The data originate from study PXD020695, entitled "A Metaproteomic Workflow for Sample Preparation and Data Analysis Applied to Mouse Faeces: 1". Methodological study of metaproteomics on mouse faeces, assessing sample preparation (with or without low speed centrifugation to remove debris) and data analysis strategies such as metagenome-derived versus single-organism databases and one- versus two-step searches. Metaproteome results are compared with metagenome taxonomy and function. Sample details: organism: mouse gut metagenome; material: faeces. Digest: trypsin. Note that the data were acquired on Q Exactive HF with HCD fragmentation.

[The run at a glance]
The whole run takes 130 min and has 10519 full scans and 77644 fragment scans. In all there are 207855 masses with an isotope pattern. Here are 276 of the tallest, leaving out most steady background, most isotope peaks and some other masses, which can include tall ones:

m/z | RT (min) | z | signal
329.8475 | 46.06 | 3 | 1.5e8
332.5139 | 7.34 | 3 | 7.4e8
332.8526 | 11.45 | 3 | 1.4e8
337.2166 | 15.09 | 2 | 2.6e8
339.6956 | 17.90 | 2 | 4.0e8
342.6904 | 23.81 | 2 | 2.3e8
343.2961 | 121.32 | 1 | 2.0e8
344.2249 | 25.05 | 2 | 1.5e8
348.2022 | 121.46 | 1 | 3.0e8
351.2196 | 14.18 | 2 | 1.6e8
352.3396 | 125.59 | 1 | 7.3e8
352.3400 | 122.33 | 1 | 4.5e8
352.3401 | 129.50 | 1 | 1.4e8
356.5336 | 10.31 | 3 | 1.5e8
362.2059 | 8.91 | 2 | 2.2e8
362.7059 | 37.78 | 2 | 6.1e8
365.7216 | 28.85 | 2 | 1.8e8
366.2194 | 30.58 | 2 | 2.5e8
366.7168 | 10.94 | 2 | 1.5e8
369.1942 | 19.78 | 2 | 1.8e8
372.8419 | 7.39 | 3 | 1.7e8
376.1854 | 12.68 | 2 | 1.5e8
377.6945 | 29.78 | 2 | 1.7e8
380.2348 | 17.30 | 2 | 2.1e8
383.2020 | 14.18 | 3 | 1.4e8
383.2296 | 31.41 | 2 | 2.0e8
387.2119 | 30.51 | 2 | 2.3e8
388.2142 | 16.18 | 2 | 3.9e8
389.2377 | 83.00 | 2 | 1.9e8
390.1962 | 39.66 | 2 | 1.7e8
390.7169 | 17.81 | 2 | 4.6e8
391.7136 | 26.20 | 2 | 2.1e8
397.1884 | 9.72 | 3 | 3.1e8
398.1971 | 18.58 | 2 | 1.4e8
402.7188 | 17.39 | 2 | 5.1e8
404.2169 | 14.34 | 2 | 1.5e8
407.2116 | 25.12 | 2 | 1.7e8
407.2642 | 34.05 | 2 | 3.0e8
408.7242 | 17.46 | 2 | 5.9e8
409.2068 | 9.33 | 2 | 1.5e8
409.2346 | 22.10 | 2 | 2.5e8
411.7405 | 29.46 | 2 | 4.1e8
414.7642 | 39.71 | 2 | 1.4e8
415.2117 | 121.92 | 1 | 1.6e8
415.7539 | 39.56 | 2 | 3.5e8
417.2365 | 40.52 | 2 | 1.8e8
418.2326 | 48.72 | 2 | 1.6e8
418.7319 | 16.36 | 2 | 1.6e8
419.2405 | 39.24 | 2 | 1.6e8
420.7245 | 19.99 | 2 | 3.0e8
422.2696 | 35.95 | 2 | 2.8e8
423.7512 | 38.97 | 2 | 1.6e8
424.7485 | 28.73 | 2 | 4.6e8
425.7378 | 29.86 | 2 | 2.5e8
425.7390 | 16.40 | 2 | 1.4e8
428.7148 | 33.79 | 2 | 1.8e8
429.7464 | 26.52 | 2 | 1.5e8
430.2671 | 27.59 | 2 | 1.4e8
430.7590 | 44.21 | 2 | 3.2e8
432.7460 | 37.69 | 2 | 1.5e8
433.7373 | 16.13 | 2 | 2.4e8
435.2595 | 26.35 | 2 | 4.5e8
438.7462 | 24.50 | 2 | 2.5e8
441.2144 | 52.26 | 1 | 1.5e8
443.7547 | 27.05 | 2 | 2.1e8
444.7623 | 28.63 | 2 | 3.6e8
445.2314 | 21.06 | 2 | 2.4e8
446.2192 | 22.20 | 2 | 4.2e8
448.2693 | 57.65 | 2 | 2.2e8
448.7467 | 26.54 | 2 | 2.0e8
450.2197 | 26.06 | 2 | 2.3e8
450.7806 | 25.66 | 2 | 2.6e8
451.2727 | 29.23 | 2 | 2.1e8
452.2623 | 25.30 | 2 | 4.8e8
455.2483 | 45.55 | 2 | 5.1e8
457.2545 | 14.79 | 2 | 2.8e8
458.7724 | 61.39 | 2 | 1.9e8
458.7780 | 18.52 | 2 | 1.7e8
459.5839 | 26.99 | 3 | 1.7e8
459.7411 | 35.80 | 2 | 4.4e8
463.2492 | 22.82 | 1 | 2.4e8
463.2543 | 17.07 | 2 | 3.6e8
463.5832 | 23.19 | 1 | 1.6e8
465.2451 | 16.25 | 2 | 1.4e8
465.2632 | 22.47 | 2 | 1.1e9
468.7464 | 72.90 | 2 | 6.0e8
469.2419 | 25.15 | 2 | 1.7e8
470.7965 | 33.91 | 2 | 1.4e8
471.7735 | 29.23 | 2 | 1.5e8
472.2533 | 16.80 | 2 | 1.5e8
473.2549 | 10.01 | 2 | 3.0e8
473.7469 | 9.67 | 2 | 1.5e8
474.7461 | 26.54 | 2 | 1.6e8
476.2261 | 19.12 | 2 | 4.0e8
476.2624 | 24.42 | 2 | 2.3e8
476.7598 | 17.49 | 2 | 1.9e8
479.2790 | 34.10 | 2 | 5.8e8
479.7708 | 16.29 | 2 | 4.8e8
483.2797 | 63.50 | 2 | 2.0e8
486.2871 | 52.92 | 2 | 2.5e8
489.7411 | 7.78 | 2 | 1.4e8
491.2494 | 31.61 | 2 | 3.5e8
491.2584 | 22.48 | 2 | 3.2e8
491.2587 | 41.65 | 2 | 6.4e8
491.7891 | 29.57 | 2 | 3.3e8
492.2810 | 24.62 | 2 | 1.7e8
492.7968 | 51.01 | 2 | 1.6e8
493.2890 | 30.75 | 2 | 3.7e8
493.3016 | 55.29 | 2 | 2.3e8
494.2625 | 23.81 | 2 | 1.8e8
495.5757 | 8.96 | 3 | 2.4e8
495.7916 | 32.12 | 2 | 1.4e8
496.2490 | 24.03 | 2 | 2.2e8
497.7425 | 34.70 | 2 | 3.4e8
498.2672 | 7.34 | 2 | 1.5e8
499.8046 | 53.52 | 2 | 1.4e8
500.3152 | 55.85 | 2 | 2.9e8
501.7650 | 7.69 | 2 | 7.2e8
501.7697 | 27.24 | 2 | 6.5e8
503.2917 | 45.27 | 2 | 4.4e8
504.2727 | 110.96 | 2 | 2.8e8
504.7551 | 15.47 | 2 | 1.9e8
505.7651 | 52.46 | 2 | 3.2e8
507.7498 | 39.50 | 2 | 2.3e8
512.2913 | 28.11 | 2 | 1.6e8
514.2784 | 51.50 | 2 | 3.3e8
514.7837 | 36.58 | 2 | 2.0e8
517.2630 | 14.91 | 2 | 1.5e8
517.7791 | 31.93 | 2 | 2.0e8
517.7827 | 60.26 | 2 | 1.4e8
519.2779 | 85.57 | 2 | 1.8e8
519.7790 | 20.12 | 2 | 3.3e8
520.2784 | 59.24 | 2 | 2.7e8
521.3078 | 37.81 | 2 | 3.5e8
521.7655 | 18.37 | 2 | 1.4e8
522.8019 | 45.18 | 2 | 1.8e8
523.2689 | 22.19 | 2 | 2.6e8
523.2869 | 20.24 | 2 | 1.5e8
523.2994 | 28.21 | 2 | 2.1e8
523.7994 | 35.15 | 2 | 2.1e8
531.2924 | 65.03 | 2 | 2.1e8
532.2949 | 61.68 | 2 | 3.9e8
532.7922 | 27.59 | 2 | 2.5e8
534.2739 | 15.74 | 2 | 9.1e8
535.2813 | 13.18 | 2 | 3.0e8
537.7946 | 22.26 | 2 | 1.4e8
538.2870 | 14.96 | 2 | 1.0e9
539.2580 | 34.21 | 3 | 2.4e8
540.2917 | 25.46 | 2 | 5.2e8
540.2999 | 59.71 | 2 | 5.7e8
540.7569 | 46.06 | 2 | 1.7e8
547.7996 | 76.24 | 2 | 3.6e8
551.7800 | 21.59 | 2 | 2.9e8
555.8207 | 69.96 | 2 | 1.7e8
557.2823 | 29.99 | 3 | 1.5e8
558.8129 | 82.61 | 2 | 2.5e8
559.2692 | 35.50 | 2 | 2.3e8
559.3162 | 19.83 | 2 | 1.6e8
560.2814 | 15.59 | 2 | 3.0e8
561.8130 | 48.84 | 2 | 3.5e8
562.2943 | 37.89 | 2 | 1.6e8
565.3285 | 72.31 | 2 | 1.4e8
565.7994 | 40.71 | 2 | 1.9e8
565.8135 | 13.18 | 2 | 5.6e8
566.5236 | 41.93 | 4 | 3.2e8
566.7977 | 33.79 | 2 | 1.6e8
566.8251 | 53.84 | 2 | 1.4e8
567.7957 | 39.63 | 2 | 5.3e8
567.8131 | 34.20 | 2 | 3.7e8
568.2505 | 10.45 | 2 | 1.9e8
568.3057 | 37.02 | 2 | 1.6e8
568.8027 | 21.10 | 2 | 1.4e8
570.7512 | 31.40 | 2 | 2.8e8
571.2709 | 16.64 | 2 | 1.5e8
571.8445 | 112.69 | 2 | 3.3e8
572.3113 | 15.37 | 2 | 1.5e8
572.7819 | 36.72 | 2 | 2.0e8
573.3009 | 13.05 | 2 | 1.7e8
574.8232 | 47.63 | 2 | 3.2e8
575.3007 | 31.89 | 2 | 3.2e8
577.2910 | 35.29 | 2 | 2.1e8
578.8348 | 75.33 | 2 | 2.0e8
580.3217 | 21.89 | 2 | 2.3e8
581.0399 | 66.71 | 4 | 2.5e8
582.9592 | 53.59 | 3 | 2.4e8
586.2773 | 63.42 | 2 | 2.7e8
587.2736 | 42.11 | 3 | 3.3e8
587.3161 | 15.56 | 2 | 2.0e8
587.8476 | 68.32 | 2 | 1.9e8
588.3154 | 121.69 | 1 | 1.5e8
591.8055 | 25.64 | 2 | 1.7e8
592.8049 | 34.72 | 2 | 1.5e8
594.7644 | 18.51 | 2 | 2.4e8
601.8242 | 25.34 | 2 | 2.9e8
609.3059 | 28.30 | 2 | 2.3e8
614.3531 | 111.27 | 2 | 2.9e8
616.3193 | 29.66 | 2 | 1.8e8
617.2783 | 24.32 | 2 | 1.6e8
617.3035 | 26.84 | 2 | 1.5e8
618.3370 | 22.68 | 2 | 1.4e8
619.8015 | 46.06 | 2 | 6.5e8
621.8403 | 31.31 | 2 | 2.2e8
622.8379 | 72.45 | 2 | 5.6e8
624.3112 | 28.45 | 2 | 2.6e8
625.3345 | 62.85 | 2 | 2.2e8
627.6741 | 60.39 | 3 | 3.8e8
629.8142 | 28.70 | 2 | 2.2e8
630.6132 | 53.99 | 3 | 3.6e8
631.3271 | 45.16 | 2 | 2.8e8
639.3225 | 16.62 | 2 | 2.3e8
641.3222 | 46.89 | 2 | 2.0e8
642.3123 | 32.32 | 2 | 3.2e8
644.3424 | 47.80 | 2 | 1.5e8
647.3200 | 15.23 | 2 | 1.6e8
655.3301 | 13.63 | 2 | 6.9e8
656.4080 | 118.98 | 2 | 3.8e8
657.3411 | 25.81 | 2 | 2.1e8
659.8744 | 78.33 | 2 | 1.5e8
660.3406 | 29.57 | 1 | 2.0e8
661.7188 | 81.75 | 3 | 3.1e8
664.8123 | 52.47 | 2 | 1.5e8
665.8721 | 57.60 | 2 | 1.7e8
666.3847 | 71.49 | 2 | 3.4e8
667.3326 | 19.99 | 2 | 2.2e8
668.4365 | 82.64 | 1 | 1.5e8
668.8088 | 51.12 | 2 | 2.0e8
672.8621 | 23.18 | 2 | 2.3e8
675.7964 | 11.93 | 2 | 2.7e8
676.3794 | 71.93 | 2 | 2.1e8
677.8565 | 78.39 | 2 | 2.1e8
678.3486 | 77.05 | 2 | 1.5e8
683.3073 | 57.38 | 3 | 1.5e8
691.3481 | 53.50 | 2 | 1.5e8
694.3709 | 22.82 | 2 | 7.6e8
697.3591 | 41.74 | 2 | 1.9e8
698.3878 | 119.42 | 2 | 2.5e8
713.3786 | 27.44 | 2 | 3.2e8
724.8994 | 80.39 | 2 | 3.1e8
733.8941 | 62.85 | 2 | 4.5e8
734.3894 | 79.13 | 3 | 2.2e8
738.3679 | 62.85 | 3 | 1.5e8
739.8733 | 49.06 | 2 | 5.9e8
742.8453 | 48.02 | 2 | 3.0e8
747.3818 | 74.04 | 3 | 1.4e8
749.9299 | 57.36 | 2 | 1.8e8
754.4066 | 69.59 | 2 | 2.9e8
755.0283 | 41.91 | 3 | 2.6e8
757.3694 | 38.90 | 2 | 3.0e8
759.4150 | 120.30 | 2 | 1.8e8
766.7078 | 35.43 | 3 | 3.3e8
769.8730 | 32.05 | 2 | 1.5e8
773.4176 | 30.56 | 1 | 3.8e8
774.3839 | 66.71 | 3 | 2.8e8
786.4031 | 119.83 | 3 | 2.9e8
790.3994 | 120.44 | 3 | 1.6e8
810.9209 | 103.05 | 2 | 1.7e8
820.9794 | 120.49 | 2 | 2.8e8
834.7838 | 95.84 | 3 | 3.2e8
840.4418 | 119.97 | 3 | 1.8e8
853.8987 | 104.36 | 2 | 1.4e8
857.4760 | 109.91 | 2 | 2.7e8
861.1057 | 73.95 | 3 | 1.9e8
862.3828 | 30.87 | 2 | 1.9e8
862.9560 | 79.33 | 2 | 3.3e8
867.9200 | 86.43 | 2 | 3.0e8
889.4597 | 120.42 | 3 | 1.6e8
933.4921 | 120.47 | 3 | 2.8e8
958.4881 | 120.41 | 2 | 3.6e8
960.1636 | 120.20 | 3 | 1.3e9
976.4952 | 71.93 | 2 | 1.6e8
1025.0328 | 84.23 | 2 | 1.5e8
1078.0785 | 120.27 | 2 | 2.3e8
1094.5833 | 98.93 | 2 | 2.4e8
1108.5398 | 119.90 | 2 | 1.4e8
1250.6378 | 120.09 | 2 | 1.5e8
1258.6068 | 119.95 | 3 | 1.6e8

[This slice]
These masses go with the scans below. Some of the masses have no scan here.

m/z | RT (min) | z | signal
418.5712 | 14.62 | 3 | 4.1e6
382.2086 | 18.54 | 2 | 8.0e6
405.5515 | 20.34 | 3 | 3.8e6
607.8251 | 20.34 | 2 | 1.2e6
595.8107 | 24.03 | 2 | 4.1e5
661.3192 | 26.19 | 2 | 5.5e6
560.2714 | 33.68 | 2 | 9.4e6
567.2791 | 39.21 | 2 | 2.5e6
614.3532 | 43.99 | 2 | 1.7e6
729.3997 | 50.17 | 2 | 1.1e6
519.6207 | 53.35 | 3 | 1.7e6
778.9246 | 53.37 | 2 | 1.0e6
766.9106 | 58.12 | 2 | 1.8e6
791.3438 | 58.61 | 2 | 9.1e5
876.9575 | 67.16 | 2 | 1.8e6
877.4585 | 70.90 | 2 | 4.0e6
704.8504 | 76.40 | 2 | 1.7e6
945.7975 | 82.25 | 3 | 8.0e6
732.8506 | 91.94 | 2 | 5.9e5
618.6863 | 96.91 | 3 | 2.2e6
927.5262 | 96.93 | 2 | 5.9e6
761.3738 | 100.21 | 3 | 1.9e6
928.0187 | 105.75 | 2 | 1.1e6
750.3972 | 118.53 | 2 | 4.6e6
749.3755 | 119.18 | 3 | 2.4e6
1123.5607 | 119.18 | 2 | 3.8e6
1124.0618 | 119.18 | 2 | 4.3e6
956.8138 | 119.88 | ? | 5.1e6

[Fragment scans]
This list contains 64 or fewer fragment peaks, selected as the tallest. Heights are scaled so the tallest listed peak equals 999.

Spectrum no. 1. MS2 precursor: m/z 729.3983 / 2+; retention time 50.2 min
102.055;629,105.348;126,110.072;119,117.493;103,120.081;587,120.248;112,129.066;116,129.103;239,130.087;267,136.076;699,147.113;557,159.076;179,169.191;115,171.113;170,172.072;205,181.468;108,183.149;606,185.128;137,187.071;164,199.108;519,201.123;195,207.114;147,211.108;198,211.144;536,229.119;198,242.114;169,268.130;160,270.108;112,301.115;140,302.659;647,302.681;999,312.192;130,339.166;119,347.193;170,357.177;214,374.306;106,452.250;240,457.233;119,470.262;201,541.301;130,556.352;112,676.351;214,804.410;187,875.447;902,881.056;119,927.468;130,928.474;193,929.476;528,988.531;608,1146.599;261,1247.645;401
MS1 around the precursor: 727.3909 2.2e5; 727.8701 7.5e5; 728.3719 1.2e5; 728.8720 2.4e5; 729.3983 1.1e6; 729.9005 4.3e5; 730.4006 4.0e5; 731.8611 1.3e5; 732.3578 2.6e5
Candidates:
- LPTSALAQSELAEK	secure, 99%
Fragment matches: 147.113 (y1); 347.193 (y3); 676.351 (y6); 804.410 (y7); 875.447 (y8); 988.531 (y9); 1146.599 (y11); 1247.645 (y12); 211.144 (b2); 312.192 (b3); 470.262 (b5); 129.103 (y1-H2O); 130.087 (y1-NH3); 452.250 (b5-H2O); 183.149 (a2); 357.177 (int. PTSA); 541.301 (int. PTSALA); 102.055 (immonium E)

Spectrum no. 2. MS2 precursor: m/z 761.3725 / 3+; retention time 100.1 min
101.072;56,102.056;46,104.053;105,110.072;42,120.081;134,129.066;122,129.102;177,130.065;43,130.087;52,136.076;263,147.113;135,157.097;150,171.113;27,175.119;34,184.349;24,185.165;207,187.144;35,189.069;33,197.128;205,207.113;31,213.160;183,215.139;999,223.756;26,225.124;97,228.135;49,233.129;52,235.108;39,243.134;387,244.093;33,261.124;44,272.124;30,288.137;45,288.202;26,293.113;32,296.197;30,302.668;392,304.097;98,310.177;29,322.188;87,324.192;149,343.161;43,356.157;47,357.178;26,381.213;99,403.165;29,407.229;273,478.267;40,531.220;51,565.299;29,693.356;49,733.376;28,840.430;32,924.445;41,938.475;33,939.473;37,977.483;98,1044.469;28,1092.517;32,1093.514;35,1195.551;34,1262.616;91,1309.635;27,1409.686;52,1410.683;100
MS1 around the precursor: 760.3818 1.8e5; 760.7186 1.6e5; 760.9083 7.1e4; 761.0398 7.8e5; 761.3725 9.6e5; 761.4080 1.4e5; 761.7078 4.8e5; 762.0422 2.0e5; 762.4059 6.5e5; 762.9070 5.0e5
Candidates:
- EIVGADGMVFGLDHFGASAPYK selected as M+1	secure, 99%
Fragment matches: 147.113 (y1); 310.177 (y2); 407.229 (y3); 478.267 (y4); 565.299 (y5); 693.356 (y7); 840.430 (y8); 977.483 (y9); 1092.517 (y10); 1262.616 (y12); 1409.686 (y13); 243.134 (b2); 129.102 (y1-H2O); 130.087 (y1-NH3); 225.124 (b2-H2O); 324.192 (b3-H2O); 381.213 (b4-H2O); 102.056 (a1); 215.139 (a2); 101.072 (int. GA-CO); 129.066 (int. GA); 157.097 (int. VG); 171.113 (int. GL); 185.165 (int. IV-CO); 189.069 (int. GM); 213.160 (int. IV); 228.135 (int. VGA); 233.129 (int. PY-CO); 244.093 (int. GAD); 261.124 (int. PY); 288.137 (int. GMV); 304.097 (int. DGM); 343.161 (int. VGAD); 403.165 (int. DGMV); 104.053 (immonium M); 110.072 (immonium H); 120.081 (immonium F); 136.076 (immonium Y); 1093.514 (y10 M+1); 1410.683 (y13 M+1)

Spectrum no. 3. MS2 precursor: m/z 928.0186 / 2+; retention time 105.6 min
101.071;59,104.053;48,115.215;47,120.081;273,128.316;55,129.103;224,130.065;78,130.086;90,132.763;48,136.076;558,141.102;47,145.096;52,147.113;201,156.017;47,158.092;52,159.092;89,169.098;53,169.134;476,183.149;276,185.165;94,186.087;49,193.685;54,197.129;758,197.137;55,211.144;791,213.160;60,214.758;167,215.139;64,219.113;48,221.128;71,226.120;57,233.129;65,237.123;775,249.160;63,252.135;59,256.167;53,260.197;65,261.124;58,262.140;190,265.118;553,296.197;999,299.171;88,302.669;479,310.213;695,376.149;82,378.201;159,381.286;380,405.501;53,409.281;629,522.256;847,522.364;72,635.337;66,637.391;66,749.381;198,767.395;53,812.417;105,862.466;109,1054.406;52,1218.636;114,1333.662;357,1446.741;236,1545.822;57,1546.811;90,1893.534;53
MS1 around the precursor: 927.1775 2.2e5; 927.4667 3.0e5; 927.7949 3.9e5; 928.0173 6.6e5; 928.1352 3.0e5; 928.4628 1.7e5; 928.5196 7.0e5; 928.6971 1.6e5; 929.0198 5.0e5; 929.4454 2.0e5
Candidates:
- IPVVLN[+0.9840]GGEIINLPYDK	secure, 99%
Fragment matches: 147.113 (y1); 262.140 (y2); 522.256 (y4); 635.337 (y5); 749.381 (y6); 862.466 (y7); 1218.636 (y11); 1333.662 (y12); 1446.741 (y13); 1545.822 (y14); 211.144 (b2); 310.213 (b3); 409.281 (b4); 522.364 (b5); 637.391 (b6); 129.103 (y1-H2O); 130.086 (y1-NH3); 183.149 (a2); 381.286 (a4); 169.134 (int. PV-CO); 185.165 (int. VL-CO); 197.129 (int. PV); 213.160 (int. VL); 233.129 (int. PY-CO); 261.124 (int. PY); 296.197 (int. PVV); 376.149 (int. PYD); 136.076 (immonium Y)

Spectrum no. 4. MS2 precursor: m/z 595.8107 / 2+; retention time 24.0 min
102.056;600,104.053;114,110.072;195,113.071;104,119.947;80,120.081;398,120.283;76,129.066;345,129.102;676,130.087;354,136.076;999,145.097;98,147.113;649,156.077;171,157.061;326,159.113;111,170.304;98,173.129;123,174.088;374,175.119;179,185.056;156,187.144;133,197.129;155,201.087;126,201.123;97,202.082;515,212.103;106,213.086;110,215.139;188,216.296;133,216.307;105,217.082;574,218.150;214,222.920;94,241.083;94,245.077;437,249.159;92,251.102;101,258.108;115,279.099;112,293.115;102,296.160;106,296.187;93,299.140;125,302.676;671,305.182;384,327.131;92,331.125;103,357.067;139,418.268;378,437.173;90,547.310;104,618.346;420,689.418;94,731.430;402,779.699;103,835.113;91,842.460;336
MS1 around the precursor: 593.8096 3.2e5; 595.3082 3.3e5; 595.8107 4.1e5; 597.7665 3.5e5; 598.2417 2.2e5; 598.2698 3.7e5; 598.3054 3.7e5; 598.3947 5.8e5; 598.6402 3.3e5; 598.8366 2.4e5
Candidates:
- NSEQLAEISAK selected as M+1	secure, 99%
Fragment matches: 147.113 (y1); 218.150 (y2); 305.182 (y3); 418.268 (y4); 547.310 (y5); 618.346 (y6); 731.430 (y7); 202.082 (b2); 331.125 (b3); 129.102 (y1-H2O); 130.087 (y1-NH3); 201.123 (y2-NH3); 842.460 (y8-NH3); 185.056 (b2-NH3); 174.088 (a2); 102.056 (immonium E)

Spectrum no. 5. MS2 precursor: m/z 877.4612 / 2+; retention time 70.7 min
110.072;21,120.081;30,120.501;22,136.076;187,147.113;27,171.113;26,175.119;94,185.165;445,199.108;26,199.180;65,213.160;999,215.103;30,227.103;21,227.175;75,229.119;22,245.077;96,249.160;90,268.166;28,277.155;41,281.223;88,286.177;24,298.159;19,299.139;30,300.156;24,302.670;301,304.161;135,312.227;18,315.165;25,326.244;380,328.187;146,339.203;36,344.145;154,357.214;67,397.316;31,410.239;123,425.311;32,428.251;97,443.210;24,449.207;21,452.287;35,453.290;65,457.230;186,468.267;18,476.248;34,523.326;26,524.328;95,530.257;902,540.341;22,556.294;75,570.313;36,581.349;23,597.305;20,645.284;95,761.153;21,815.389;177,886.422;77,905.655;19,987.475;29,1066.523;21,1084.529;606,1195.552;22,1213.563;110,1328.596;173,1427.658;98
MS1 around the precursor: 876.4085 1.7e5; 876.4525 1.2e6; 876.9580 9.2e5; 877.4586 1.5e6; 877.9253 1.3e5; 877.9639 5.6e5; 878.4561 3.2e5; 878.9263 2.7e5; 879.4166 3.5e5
Candidates:
- VLIVDEPTAGLDPEER selected as M+1	secure, 99%
Fragment matches: 175.119 (y1); 304.161 (y2); 530.257 (y4); 645.284 (y5); 815.389 (y7); 886.422 (y8); 987.475 (y9); 1084.529 (y10); 1213.563 (y11); 1328.596 (y12); 1427.658 (y13); 213.160 (b2); 326.244 (b3); 425.311 (b4); 540.341 (b5); 1066.523 (y10-H2O); 1195.552 (y11-H2O); 185.165 (a2); 397.316 (a4); 171.113 (int. GL); 199.108 (int. PT); 199.180 (int. LI-CO); 215.103 (int. VD); 227.103 (int. EP); 227.175 (int. LI); 229.119 (int. LD); 245.077 (int. DE); 328.187 (int. IVD); 344.145 (int. VDE); 457.230 (int. IVDE)

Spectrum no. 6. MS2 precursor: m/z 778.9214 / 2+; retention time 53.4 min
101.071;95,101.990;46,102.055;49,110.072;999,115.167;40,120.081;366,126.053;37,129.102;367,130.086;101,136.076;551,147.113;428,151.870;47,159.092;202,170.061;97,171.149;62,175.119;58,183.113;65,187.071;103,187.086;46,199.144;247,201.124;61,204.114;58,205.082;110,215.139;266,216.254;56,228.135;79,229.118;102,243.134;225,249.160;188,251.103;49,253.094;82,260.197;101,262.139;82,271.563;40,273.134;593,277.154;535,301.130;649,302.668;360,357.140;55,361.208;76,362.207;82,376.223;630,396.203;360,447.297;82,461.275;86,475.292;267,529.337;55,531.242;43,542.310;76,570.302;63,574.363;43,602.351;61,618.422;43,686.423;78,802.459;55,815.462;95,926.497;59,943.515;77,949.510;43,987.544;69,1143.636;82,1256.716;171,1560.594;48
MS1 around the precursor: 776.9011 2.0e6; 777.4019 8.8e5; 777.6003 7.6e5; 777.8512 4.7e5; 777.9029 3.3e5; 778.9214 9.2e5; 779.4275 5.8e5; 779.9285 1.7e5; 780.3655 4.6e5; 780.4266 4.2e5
Candidates:
- HYLGVNATVLQVDK	probable, 90%
Fragment matches: 147.113 (y1); 262.139 (y2); 361.208 (y3); 602.351 (y5); 802.459 (y7); 987.544 (y9); 1143.636 (y11); 1256.716 (y12); 301.130 (b2); 570.302 (b5); 129.102 (y1-H2O); 130.086 (y1-NH3); 396.203 (b3-H2O); 273.134 (a2); 542.310 (a5); 183.113 (int. TV-H2O); 201.124 (int. TV); 228.135 (int. QV); 249.160 (int. YL-CO); 277.154 (int. YL); 101.071 (immonium Q); 110.072 (immonium H); 136.076 (immonium Y)

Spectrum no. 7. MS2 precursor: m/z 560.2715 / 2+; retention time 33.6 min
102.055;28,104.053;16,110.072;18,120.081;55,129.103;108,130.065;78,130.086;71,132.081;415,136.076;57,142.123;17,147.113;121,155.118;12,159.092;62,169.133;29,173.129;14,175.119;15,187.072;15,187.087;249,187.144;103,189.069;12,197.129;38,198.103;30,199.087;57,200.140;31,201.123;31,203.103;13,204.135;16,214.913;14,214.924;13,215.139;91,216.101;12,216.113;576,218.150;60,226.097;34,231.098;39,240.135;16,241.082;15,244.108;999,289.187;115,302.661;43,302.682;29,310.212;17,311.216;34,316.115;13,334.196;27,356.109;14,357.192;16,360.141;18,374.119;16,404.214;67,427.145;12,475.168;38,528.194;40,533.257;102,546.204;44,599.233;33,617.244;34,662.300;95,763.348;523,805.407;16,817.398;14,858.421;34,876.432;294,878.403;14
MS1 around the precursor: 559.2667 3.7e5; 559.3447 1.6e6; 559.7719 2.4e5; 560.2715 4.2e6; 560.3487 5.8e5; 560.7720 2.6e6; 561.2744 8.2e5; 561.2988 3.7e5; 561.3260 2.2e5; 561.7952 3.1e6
Candidates:
- GWITEEDAAK	secure, 99%
Fragment matches: 147.113 (y1); 218.150 (y2); 289.187 (y3); 404.214 (y4); 533.257 (y5); 662.300 (y6); 763.348 (y7); 876.432 (y8); 244.108 (b2); 357.192 (b3); 129.103 (y1-H2O); 130.086 (y1-NH3); 200.140 (y2-H2O); 201.123 (y2-NH3); 858.421 (y8-H2O); 226.097 (b2-H2O); 216.113 (a2); 187.072 (int. DA); 187.144 (int. IT-CO); 197.129 (int. IT-H2O); 203.103 (int. TE-CO); 215.139 (int. IT); 231.098 (int. TE); 316.115 (int. EDA); 356.109 (int. EED-H2O); 360.141 (int. TEE); 374.119 (int. EED); 475.168 (int. TEED); 102.055 (immonium E); 159.092 (immonium W)

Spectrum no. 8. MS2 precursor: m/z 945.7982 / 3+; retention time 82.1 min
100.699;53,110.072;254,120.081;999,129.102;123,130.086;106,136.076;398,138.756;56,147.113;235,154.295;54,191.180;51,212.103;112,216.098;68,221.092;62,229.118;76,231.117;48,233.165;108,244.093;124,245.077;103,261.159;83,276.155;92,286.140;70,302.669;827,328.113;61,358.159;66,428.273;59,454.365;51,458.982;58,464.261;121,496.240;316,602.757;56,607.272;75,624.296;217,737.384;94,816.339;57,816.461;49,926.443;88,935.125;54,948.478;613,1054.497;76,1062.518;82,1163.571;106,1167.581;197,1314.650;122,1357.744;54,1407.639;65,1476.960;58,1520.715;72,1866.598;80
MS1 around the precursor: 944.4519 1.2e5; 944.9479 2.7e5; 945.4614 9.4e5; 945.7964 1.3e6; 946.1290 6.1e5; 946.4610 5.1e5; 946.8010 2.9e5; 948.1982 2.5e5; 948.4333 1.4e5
Candidates:
- VIHNPSYDQLFIDETNPNLQGYEK selected as M+1	secure, 99%
Fragment matches: 147.113 (y1); 276.155 (y2); 496.240 (y4); 624.296 (y5); 737.384 (y6); 948.478 (y8); 1062.518 (y9); 1163.571 (y10); 1407.639 (y12); 1520.715 (y13); 464.261 (b4); 926.443 (b8); 1054.497 (b9); 1167.581 (b10); 1314.650 (b11); 129.102 (y1-H2O); 130.086 (y1-NH3); 607.272 (y5-NH3); 212.103 (int. NP); 216.098 (int. TN); 221.092 (int. GY); 229.118 (int. ID); 233.165 (int. LF-CO); 244.093 (int. DQ); 245.077 (int. DE); 261.159 (int. LF); 358.159 (int. IDE); 110.072 (immonium H); 120.081 (immonium F); 136.076 (immonium Y)

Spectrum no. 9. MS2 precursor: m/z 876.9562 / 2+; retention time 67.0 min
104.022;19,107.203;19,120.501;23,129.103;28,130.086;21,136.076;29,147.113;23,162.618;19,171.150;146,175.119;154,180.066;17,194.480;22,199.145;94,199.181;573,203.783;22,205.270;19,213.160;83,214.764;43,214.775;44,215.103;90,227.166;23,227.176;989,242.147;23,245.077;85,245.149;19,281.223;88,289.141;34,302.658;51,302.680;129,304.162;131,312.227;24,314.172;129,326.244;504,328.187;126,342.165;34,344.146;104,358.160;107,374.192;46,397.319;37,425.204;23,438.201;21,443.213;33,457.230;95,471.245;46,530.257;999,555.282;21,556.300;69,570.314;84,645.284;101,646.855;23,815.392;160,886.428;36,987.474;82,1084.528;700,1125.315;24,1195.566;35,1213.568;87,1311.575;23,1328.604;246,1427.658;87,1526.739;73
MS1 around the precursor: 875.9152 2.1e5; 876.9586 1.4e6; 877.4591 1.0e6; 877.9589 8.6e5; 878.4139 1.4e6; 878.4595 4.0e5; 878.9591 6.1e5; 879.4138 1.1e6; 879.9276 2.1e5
Candidates:
- VLIVDEPTAGLDPEER	secure, 99%
Fragment matches: 175.119 (y1); 304.162 (y2); 530.257 (y4); 645.284 (y5); 815.392 (y7); 886.428 (y8); 987.474 (y9); 1084.528 (y10); 1213.568 (y11); 1328.604 (y12); 1427.658 (y13); 213.160 (b2); 326.244 (b3); 1195.566 (y11-H2O); 1311.575 (y12-NH3); 199.181 (int. LI-CO); 215.103 (int. VD); 227.176 (int. LI); 245.077 (int. DE); 328.187 (int. IVD); 344.146 (int. VDE); 457.230 (int. IVDE); 555.282 (int. PTAGLD)

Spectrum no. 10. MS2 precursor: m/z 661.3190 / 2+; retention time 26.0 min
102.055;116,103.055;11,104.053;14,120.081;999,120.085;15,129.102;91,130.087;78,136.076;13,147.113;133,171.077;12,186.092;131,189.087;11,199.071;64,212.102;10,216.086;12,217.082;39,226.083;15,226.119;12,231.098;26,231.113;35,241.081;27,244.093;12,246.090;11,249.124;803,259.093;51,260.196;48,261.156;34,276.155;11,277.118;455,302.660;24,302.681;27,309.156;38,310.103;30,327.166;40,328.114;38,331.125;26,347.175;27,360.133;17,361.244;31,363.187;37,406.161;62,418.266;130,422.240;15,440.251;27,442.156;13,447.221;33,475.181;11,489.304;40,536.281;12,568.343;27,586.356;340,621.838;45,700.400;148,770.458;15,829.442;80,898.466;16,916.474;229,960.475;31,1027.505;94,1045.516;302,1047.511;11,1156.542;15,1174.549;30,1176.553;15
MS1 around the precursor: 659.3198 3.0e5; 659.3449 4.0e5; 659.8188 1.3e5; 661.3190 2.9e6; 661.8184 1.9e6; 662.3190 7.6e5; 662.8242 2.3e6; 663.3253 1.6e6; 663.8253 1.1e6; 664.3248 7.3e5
Candidates:
- FEESENPAGTIK	secure, 99%
Fragment matches: 147.113 (y1); 260.196 (y2); 361.244 (y3); 418.266 (y4); 489.304 (y5); 586.356 (y6); 700.400 (y7); 829.442 (y8); 916.474 (y9); 1045.516 (y10); 1174.549 (y11); 277.118 (b2); 406.161 (b3); 129.102 (y1-H2O); 130.087 (y1-NH3); 568.343 (y6-H2O); 898.466 (y9-H2O); 1027.505 (y10-H2O); 1156.542 (y11-H2O); 475.181 (b4-H2O); 249.124 (a2); 189.087 (int. ES-CO); 199.071 (int. ES-H2O); 212.102 (int. NP); 217.082 (int. ES); 226.083 (int. EN-H2O); 226.119 (int. PAG); 231.098 (int. EE-CO); 241.081 (int. EE-H2O); 244.093 (int. EN); 259.093 (int. EE); 327.166 (int. PAGT); 331.125 (int. SEN); 440.251 (int. PAGTI); 102.055 (immonium E); 120.081 (immonium F)

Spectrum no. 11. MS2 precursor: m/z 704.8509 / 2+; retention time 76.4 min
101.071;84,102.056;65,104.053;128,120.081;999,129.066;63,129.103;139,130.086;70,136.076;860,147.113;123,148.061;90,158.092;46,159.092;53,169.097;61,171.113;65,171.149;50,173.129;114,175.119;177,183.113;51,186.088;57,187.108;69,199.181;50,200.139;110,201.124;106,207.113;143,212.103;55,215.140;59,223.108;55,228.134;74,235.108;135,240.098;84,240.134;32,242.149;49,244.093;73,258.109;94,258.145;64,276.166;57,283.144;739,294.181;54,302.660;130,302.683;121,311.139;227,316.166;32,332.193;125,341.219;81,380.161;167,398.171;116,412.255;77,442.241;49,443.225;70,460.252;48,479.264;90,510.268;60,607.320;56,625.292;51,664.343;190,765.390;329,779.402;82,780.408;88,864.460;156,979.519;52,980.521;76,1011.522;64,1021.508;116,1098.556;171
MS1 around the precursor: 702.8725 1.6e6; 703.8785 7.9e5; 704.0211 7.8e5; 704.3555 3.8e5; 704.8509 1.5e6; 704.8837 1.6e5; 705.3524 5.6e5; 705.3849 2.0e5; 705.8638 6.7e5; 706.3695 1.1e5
Candidates:
- FYSFVTGFQGQK	secure, 99%
Fragment matches: 147.113 (y1); 332.193 (y3); 460.252 (y4); 607.320 (y5); 664.343 (y6); 765.390 (y7); 864.460 (y8); 1011.522 (y9); 1098.556 (y10); 311.139 (b2); 398.171 (b3); 129.103 (y1-H2O); 130.086 (y1-NH3); 258.145 (y2-NH3); 442.241 (y4-H2O); 443.225 (y4-NH3); 380.161 (b3-H2O); 283.144 (a2); 158.092 (int. QG-CO); 173.129 (int. VT-CO); 183.113 (int. VT-H2O); 186.088 (int. QG); 201.124 (int. VT); 207.113 (int. SF-CO); 235.108 (int. SF); 101.071 (immonium Q); 120.081 (immonium F); 136.076 (immonium Y)

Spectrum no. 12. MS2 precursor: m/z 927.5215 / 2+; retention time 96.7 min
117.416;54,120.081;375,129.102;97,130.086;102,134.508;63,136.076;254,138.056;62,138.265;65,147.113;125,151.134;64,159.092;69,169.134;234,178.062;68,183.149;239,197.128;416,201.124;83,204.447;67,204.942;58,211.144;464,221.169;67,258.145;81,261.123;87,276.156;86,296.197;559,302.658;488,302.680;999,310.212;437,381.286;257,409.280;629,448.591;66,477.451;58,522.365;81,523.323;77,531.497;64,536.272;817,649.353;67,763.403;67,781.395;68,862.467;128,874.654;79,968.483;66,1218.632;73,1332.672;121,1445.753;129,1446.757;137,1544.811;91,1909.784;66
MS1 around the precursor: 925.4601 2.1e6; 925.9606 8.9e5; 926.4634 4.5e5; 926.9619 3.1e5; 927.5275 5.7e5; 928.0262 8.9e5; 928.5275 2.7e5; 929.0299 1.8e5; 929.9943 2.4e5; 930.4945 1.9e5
Relative to scan 3, this peptide measures about 0.99 Da lighter. Recurring here: scan 3's b2, b3, b4, b5, y1, y7 and y11. Moved by the same mass: that scan's y12 to 1332.672, y13 to 1445.753.
Candidates:
- IPVVLNGGEIINLPYDK	probable, 90%
Fragment matches: 147.113 (y1); 862.467 (y7); 1218.632 (y11); 1332.672 (y12); 1445.753 (y13); 211.144 (b2); 310.212 (b3); 409.280 (b4); 522.365 (b5); 129.102 (y1-H2O); 130.086 (y1-NH3); 183.149 (a2); 381.286 (a4); 296.197 (int. PVV); 523.323 (int. PVVLN); 136.076 (immonium Y); 1446.757 (y13 M+1)

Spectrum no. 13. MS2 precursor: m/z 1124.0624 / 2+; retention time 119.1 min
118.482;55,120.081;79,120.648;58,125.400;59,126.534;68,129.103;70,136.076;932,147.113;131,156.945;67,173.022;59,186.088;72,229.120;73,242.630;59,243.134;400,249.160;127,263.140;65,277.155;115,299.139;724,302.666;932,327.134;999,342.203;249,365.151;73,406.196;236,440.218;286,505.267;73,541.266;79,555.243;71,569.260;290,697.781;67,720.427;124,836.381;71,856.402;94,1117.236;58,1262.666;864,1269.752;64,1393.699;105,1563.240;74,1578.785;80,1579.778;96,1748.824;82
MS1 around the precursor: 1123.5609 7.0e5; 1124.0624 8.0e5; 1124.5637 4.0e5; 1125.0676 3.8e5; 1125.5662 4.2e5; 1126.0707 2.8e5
Candidates:
- YYIEVANMPTTNEALEFLK selected as M+1	probable, 90%
Fragment matches: 147.113 (y1); 720.427 (y6); 1262.666 (y11); 1393.699 (y12); 1578.785 (y14); 327.134 (b2); 440.218 (b3); 569.260 (b4); 129.103 (y1-H2O); 836.381 (b7-NH3); 299.139 (a2); 541.266 (a4); 186.088 (int. AN); 229.120 (int. EV); 243.134 (int. IE); 249.160 (int. YI-CO); 277.155 (int. YI); 342.203 (int. IEV); 406.196 (int. YIE); 505.267 (int. YIEV); 120.081 (immonium F); 136.076 (immonium Y); 1579.778 (y14 M+1)

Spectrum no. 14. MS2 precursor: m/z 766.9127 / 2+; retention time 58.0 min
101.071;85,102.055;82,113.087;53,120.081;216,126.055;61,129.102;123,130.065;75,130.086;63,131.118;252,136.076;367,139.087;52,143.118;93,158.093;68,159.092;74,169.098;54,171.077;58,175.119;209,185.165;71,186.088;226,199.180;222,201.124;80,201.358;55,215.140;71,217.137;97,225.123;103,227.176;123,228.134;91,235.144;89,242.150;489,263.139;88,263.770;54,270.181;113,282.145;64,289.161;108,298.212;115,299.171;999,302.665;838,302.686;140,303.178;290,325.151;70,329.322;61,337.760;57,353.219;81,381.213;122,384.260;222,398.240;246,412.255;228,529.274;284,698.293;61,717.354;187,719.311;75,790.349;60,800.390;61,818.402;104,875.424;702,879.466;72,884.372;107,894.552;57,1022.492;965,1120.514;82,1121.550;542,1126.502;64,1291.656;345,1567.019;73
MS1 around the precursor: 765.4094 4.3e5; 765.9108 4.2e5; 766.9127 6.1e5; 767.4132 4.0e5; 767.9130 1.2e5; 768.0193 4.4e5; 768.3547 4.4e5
Candidates:
- IQGLVFGTSTPEQR	secure, 99%
Fragment matches: 175.119 (y1); 303.178 (y2); 529.274 (y4); 717.354 (y6); 818.402 (y7); 875.424 (y8); 1022.492 (y9); 1121.550 (y10); 1291.656 (y12); 242.150 (b2); 299.171 (b3); 412.255 (b4); 158.093 (y1-NH3); 800.390 (y7-H2O); 225.123 (b2-NH3); 282.145 (b3-NH3); 384.260 (a4); 186.088 (int. QG); 270.181 (int. GLV); 398.240 (int. QGLV); 101.071 (immonium Q); 102.055 (immonium E); 120.081 (immonium F)

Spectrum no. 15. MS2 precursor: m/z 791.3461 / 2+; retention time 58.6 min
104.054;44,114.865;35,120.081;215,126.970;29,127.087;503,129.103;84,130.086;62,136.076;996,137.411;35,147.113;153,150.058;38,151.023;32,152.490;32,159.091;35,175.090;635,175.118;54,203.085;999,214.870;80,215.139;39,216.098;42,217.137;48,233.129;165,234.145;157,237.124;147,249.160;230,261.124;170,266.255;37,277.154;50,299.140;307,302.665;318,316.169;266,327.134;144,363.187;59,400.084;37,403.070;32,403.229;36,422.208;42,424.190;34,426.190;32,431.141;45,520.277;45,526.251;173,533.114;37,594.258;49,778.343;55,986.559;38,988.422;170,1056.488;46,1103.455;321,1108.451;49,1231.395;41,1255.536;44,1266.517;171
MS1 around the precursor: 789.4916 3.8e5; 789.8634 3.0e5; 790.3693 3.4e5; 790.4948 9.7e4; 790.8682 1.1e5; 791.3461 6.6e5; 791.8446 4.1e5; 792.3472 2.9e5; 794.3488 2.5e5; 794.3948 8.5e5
Candidates:
- AMIYN[+0.9840]GEEFYESK	secure, 99%
Fragment matches: 147.113 (y1); 234.145 (y2); 363.187 (y3); 526.251 (y4); 988.422 (y8); 1103.455 (y9); 1266.517 (y10); 203.085 (b2); 316.169 (b3); 594.258 (b5); 129.103 (y1-H2O); 130.086 (y1-NH3); 175.090 (a2); 249.160 (int. IY-CO); 277.154 (int. IY); 431.141 (int. N[+0.9840]GEE); 104.054 (immonium M); 120.081 (immonium F); 136.076 (immonium Y)

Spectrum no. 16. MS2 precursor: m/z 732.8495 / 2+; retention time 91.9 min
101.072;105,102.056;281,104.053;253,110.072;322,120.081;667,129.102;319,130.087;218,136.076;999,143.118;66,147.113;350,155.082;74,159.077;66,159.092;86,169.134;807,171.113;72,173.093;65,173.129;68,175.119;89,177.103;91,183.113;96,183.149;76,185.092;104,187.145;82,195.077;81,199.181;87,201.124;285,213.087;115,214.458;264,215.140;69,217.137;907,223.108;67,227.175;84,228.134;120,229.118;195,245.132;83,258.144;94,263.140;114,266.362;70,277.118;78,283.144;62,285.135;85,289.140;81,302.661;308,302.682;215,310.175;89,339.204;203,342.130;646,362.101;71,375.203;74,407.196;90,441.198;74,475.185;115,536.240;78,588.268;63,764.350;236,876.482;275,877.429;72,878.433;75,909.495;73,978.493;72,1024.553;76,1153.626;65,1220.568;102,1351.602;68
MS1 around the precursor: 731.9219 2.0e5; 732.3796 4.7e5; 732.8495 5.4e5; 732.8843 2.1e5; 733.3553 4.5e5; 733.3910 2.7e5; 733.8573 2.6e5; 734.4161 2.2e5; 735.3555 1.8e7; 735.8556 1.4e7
Candidates:
- LMDDIIDLEMEK	probable, 90%
Fragment matches: 147.113 (y1); 407.196 (y3); 536.240 (y4); 764.350 (y6); 877.429 (y7); 1220.568 (y10); 1351.602 (y11); 245.132 (b2); 475.185 (b4); 588.268 (b5); 129.102 (y1-H2O); 130.087 (y1-NH3); 258.144 (y2-H2O); 217.137 (a2); 362.101 (int. MDD); 102.056 (immonium E); 104.053 (immonium M); 878.433 (y7 M+1)

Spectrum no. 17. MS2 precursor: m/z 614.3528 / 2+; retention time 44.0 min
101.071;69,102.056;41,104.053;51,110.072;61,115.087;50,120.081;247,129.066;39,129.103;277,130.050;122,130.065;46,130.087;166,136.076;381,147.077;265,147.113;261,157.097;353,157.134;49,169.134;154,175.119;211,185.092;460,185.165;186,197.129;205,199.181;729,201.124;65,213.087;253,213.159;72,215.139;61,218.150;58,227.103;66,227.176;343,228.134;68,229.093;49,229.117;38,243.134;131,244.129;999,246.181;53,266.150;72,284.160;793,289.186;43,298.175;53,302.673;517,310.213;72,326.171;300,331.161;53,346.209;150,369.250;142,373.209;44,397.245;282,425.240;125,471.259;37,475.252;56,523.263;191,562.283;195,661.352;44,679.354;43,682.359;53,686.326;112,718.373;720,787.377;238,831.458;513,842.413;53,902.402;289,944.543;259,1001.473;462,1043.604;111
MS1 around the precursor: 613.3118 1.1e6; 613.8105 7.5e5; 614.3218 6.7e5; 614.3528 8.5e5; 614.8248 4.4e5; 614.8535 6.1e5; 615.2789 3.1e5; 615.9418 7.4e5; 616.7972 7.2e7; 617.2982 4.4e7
Candidates: no peptide assigned

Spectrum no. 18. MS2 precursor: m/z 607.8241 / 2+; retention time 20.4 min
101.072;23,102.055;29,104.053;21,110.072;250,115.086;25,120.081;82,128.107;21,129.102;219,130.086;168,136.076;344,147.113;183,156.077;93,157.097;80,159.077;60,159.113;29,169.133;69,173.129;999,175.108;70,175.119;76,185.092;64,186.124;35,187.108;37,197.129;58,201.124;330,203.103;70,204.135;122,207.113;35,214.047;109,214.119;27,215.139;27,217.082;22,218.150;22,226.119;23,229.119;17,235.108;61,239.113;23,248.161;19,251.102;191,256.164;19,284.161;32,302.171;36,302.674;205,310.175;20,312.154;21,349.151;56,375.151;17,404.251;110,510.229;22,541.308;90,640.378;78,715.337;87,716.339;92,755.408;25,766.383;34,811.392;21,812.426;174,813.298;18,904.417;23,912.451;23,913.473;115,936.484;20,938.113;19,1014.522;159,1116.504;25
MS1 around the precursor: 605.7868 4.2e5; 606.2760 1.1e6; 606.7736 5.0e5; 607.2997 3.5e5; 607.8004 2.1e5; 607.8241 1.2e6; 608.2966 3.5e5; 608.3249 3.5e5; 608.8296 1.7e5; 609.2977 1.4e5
Candidates:
- SLTTGDVHSLGK	secure, 99%
Fragment matches: 147.113 (y1); 204.135 (y2); 404.251 (y4); 541.308 (y5); 640.378 (y6); 755.408 (y7); 812.426 (y8); 913.473 (y9); 1014.522 (y10); 201.124 (b2); 302.171 (b3); 811.392 (b8); 129.102 (y1-H2O); 130.086 (y1-NH3); 186.124 (y2-H2O); 187.108 (y2-NH3); 284.161 (b3-H2O); 173.129 (a2); 159.077 (int. TG); 175.108 (int. TT-CO); 185.092 (int. TT-H2O); 197.129 (int. LT-H2O); 203.103 (int. TT); 215.139 (int. LT); 375.151 (int. TTGD); 110.072 (immonium H)

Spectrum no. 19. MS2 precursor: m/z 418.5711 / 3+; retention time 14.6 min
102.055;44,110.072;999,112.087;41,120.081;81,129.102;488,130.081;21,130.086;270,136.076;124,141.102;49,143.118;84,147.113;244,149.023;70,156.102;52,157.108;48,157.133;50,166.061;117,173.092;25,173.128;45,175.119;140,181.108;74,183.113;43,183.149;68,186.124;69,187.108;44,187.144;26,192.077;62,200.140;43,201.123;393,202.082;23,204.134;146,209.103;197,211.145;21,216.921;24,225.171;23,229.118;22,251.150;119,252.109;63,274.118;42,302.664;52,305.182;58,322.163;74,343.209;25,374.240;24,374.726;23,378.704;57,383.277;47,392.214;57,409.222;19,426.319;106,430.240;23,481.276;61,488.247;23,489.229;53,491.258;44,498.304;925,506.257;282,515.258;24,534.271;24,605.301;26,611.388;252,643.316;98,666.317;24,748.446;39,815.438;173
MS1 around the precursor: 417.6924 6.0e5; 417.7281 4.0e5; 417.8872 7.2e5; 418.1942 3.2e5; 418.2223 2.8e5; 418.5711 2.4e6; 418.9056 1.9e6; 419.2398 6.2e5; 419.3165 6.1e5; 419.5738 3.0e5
Candidates:
- RLIDIHNSTGK	secure, 99%
Fragment matches: 147.113 (y1); 204.134 (y2); 305.182 (y3); 392.214 (y4); 506.257 (y5); 643.316 (y6); 322.163 (y6 2+); 378.704 (y7 2+); 383.277 (b3); 498.304 (b4); 611.388 (b5); 748.446 (b6); 374.726 (b6 2+); 129.102 (y1-H2O); 130.086 (y1-NH3); 186.124 (y2-H2O); 187.108 (y2-NH3); 488.247 (y5-H2O); 489.229 (y5-NH3); 481.276 (b4-NH3); 201.123 (int. ID-CO); 202.082 (int. NS); 229.118 (int. ID); 251.150 (int. IH); 252.109 (int. HN); 110.072 (immonium H); 112.087 (immonium R-NH3)

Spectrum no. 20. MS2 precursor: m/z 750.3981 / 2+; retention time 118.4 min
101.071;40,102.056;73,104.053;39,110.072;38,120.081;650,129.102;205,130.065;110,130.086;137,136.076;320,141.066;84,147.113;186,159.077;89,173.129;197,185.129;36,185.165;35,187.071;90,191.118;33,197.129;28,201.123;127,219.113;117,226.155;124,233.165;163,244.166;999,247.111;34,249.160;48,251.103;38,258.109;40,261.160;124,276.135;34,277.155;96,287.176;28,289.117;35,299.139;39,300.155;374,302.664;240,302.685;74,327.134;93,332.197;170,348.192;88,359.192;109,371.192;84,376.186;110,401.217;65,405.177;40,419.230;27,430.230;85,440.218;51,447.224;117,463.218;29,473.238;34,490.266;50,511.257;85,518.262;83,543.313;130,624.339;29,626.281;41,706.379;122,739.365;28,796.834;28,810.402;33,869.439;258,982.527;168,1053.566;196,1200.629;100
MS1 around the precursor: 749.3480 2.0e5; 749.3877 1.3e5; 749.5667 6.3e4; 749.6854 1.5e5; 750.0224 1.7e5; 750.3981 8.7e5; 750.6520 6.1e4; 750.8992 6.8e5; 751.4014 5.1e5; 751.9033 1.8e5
Candidates:
- ADLFALYYLADPK	secure, 99%
Fragment matches: 147.113 (y1); 244.166 (y2); 359.192 (y3); 430.230 (y4); 543.313 (y5); 706.379 (y6); 869.439 (y7); 982.527 (y8); 1053.566 (y9); 1200.629 (y10); 187.071 (b2); 300.155 (b3); 447.224 (b4); 518.262 (b5); 129.102 (y1-H2O); 130.086 (y1-NH3); 226.155 (y2-H2O); 159.077 (a2); 419.230 (a4); 490.266 (a5); 185.129 (int. AL); 191.118 (int. FA-CO); 219.113 (int. FA); 233.165 (int. LF-CO); 249.160 (int. LY-CO); 261.160 (int. LF); 277.155 (int. LY); 299.139 (int. YY-CO); 327.134 (int. YY); 332.197 (int. LFA); 348.192 (int. ALY); 376.186 (int. DLF); 440.218 (int. LYY); 463.218 (int. YLAD); 511.257 (int. ALYY); 120.081 (immonium F); 136.076 (immonium Y)

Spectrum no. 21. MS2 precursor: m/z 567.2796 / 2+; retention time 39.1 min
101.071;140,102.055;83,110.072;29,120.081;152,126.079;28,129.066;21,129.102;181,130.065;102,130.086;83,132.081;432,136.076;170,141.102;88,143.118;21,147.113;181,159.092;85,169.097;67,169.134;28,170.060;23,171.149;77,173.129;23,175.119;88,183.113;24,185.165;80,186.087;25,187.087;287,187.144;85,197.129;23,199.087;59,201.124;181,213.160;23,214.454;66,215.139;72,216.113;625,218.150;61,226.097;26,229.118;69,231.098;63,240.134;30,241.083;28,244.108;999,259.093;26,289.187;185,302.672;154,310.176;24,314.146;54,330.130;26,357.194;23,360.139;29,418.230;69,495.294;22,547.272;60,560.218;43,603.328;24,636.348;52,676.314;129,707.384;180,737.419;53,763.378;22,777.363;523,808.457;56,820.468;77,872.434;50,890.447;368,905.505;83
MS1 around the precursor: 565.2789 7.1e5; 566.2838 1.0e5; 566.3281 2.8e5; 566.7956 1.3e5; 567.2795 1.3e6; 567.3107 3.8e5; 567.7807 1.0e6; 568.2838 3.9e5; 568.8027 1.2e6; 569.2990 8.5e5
Candidates: unknown

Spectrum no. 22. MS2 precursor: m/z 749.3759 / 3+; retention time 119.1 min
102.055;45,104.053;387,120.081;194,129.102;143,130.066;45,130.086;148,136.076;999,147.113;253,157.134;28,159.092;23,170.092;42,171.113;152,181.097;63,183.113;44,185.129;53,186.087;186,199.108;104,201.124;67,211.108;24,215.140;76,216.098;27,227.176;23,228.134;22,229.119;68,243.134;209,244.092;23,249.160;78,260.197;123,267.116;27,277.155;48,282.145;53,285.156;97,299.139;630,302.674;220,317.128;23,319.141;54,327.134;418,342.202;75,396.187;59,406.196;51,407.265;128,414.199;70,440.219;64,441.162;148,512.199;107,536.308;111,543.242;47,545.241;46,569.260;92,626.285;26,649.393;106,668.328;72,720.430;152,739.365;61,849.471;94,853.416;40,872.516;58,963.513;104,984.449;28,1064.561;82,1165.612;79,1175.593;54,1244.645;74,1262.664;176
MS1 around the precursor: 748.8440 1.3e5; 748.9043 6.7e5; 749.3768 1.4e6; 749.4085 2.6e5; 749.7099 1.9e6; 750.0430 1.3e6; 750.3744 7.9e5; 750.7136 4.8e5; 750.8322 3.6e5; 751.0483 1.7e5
Candidates:
- YYIEVANMPTTNEALEFLK	secure, 99%
Fragment matches: 147.113 (y1); 260.197 (y2); 407.265 (y3); 536.308 (y4); 649.393 (y5); 720.430 (y6); 849.471 (y7); 963.513 (y8); 1064.561 (y9); 1165.612 (y10); 1262.664 (y11); 327.134 (b2); 440.219 (b3); 569.260 (b4); 668.328 (b5); 739.365 (b6); 853.416 (b7); 984.449 (b8); 129.102 (y1-H2O); 130.086 (y1-NH3); 1244.645 (y11-H2O); 299.139 (a2); 157.134 (int. AL-CO); 171.113 (int. VA); 181.097 (int. PT-H2O); 185.129 (int. AL); 186.087 (int. AN); 199.108 (int. PT); 201.124 (int. EV-CO); 211.108 (int. EV-H2O); 215.140 (int. IE-CO); 216.098 (int. TN); 229.119 (int. EV); 243.134 (int. IE); 244.092 (int. NE); 249.160 (int. YI-CO); 277.155 (int. YI); 285.156 (int. VAN); 317.128 (int. ANM); 342.202 (int. IEV); 406.196 (int. YIE); 414.199 (int. EVAN); 543.242 (int. PTTNE); 102.055 (immonium E); 104.053 (immonium M); 120.081 (immonium F); 136.076 (immonium Y)

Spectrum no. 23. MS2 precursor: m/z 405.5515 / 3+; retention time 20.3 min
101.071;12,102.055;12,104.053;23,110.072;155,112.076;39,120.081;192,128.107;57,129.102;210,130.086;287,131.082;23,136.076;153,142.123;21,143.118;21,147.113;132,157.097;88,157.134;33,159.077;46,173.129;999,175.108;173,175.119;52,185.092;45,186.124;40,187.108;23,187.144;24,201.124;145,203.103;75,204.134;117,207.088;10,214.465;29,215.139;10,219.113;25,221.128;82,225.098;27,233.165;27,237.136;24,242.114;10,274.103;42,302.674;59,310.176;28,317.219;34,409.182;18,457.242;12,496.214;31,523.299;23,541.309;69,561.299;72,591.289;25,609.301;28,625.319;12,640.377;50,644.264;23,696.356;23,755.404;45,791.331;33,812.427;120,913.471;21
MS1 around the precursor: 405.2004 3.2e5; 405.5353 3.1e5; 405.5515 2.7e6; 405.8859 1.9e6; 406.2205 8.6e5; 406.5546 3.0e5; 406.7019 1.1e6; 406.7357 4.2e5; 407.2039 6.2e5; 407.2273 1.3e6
The same neutral mass as scan 18, at another charge and at about the same time. Recurring here: that scan's b2, y1, y2, y5, y6, y7, y8 and y9.
Candidates:
- SLTTGDVHSLGK	secure, 99%
Fragment matches: 147.113 (y1); 204.134 (y2); 317.219 (y3); 541.309 (y5); 640.377 (y6); 755.404 (y7); 812.427 (y8); 913.471 (y9); 457.242 (y9 2+); 201.124 (b2); 129.102 (y1-H2O); 130.086 (y1-NH3); 186.124 (y2-H2O); 187.108 (y2-NH3); 523.299 (y5-H2O); 173.129 (a2); 131.082 (int. TG-CO); 159.077 (int. TG); 175.108 (int. TT-CO); 185.092 (int. TT-H2O); 187.144 (int. LT-CO); 203.103 (int. TT); 207.088 (int. HS-H2O); 215.139 (int. LT); 225.098 (int. HS); 237.136 (int. VH); 274.103 (int. TGD); 409.182 (int. GDVH); 110.072 (immonium H)

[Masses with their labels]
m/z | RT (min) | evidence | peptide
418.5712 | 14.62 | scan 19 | RLIDIHNSTGK
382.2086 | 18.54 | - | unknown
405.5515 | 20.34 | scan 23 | SLTTGDVHSLGK
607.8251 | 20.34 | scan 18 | SLTTGDVHSLGK
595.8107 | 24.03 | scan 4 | NSEQLAEISAK selected as M+1
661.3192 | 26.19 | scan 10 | FEESENPAGTIK
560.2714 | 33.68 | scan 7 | GWITEEDAAK
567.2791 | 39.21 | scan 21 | unknown
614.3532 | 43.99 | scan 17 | unknown
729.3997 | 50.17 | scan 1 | LPTSALAQSELAEK
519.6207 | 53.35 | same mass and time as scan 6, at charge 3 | HYLGVNATVLQVDK
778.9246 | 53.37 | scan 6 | HYLGVNATVLQVDK
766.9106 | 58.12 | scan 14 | IQGLVFGTSTPEQR
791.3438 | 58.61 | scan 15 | AMIYN[+0.9840]GEEFYESK
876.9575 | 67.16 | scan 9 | VLIVDEPTAGLDPEER
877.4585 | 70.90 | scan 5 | VLIVDEPTAGLDPEER selected as M+1
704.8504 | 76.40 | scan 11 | FYSFVTGFQGQK
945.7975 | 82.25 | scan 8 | VIHNPSYDQLFIDETNPNLQGYEK selected as M+1
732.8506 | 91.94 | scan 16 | LMDDIIDLEMEK
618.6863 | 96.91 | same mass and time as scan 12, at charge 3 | IPVVLNGGEIINLPYDK
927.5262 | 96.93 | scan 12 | IPVVLNGGEIINLPYDK
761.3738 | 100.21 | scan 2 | EIVGADGMVFGLDHFGASAPYK selected as M+1
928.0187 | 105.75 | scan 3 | IPVVLN[+0.9840]GGEIINLPYDK
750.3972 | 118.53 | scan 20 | ADLFALYYLADPK
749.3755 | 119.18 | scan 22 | YYIEVANMPTTNEALEFLK
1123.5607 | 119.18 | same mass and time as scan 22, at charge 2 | YYIEVANMPTTNEALEFLK
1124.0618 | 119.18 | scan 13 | YYIEVANMPTTNEALEFLK selected as M+1
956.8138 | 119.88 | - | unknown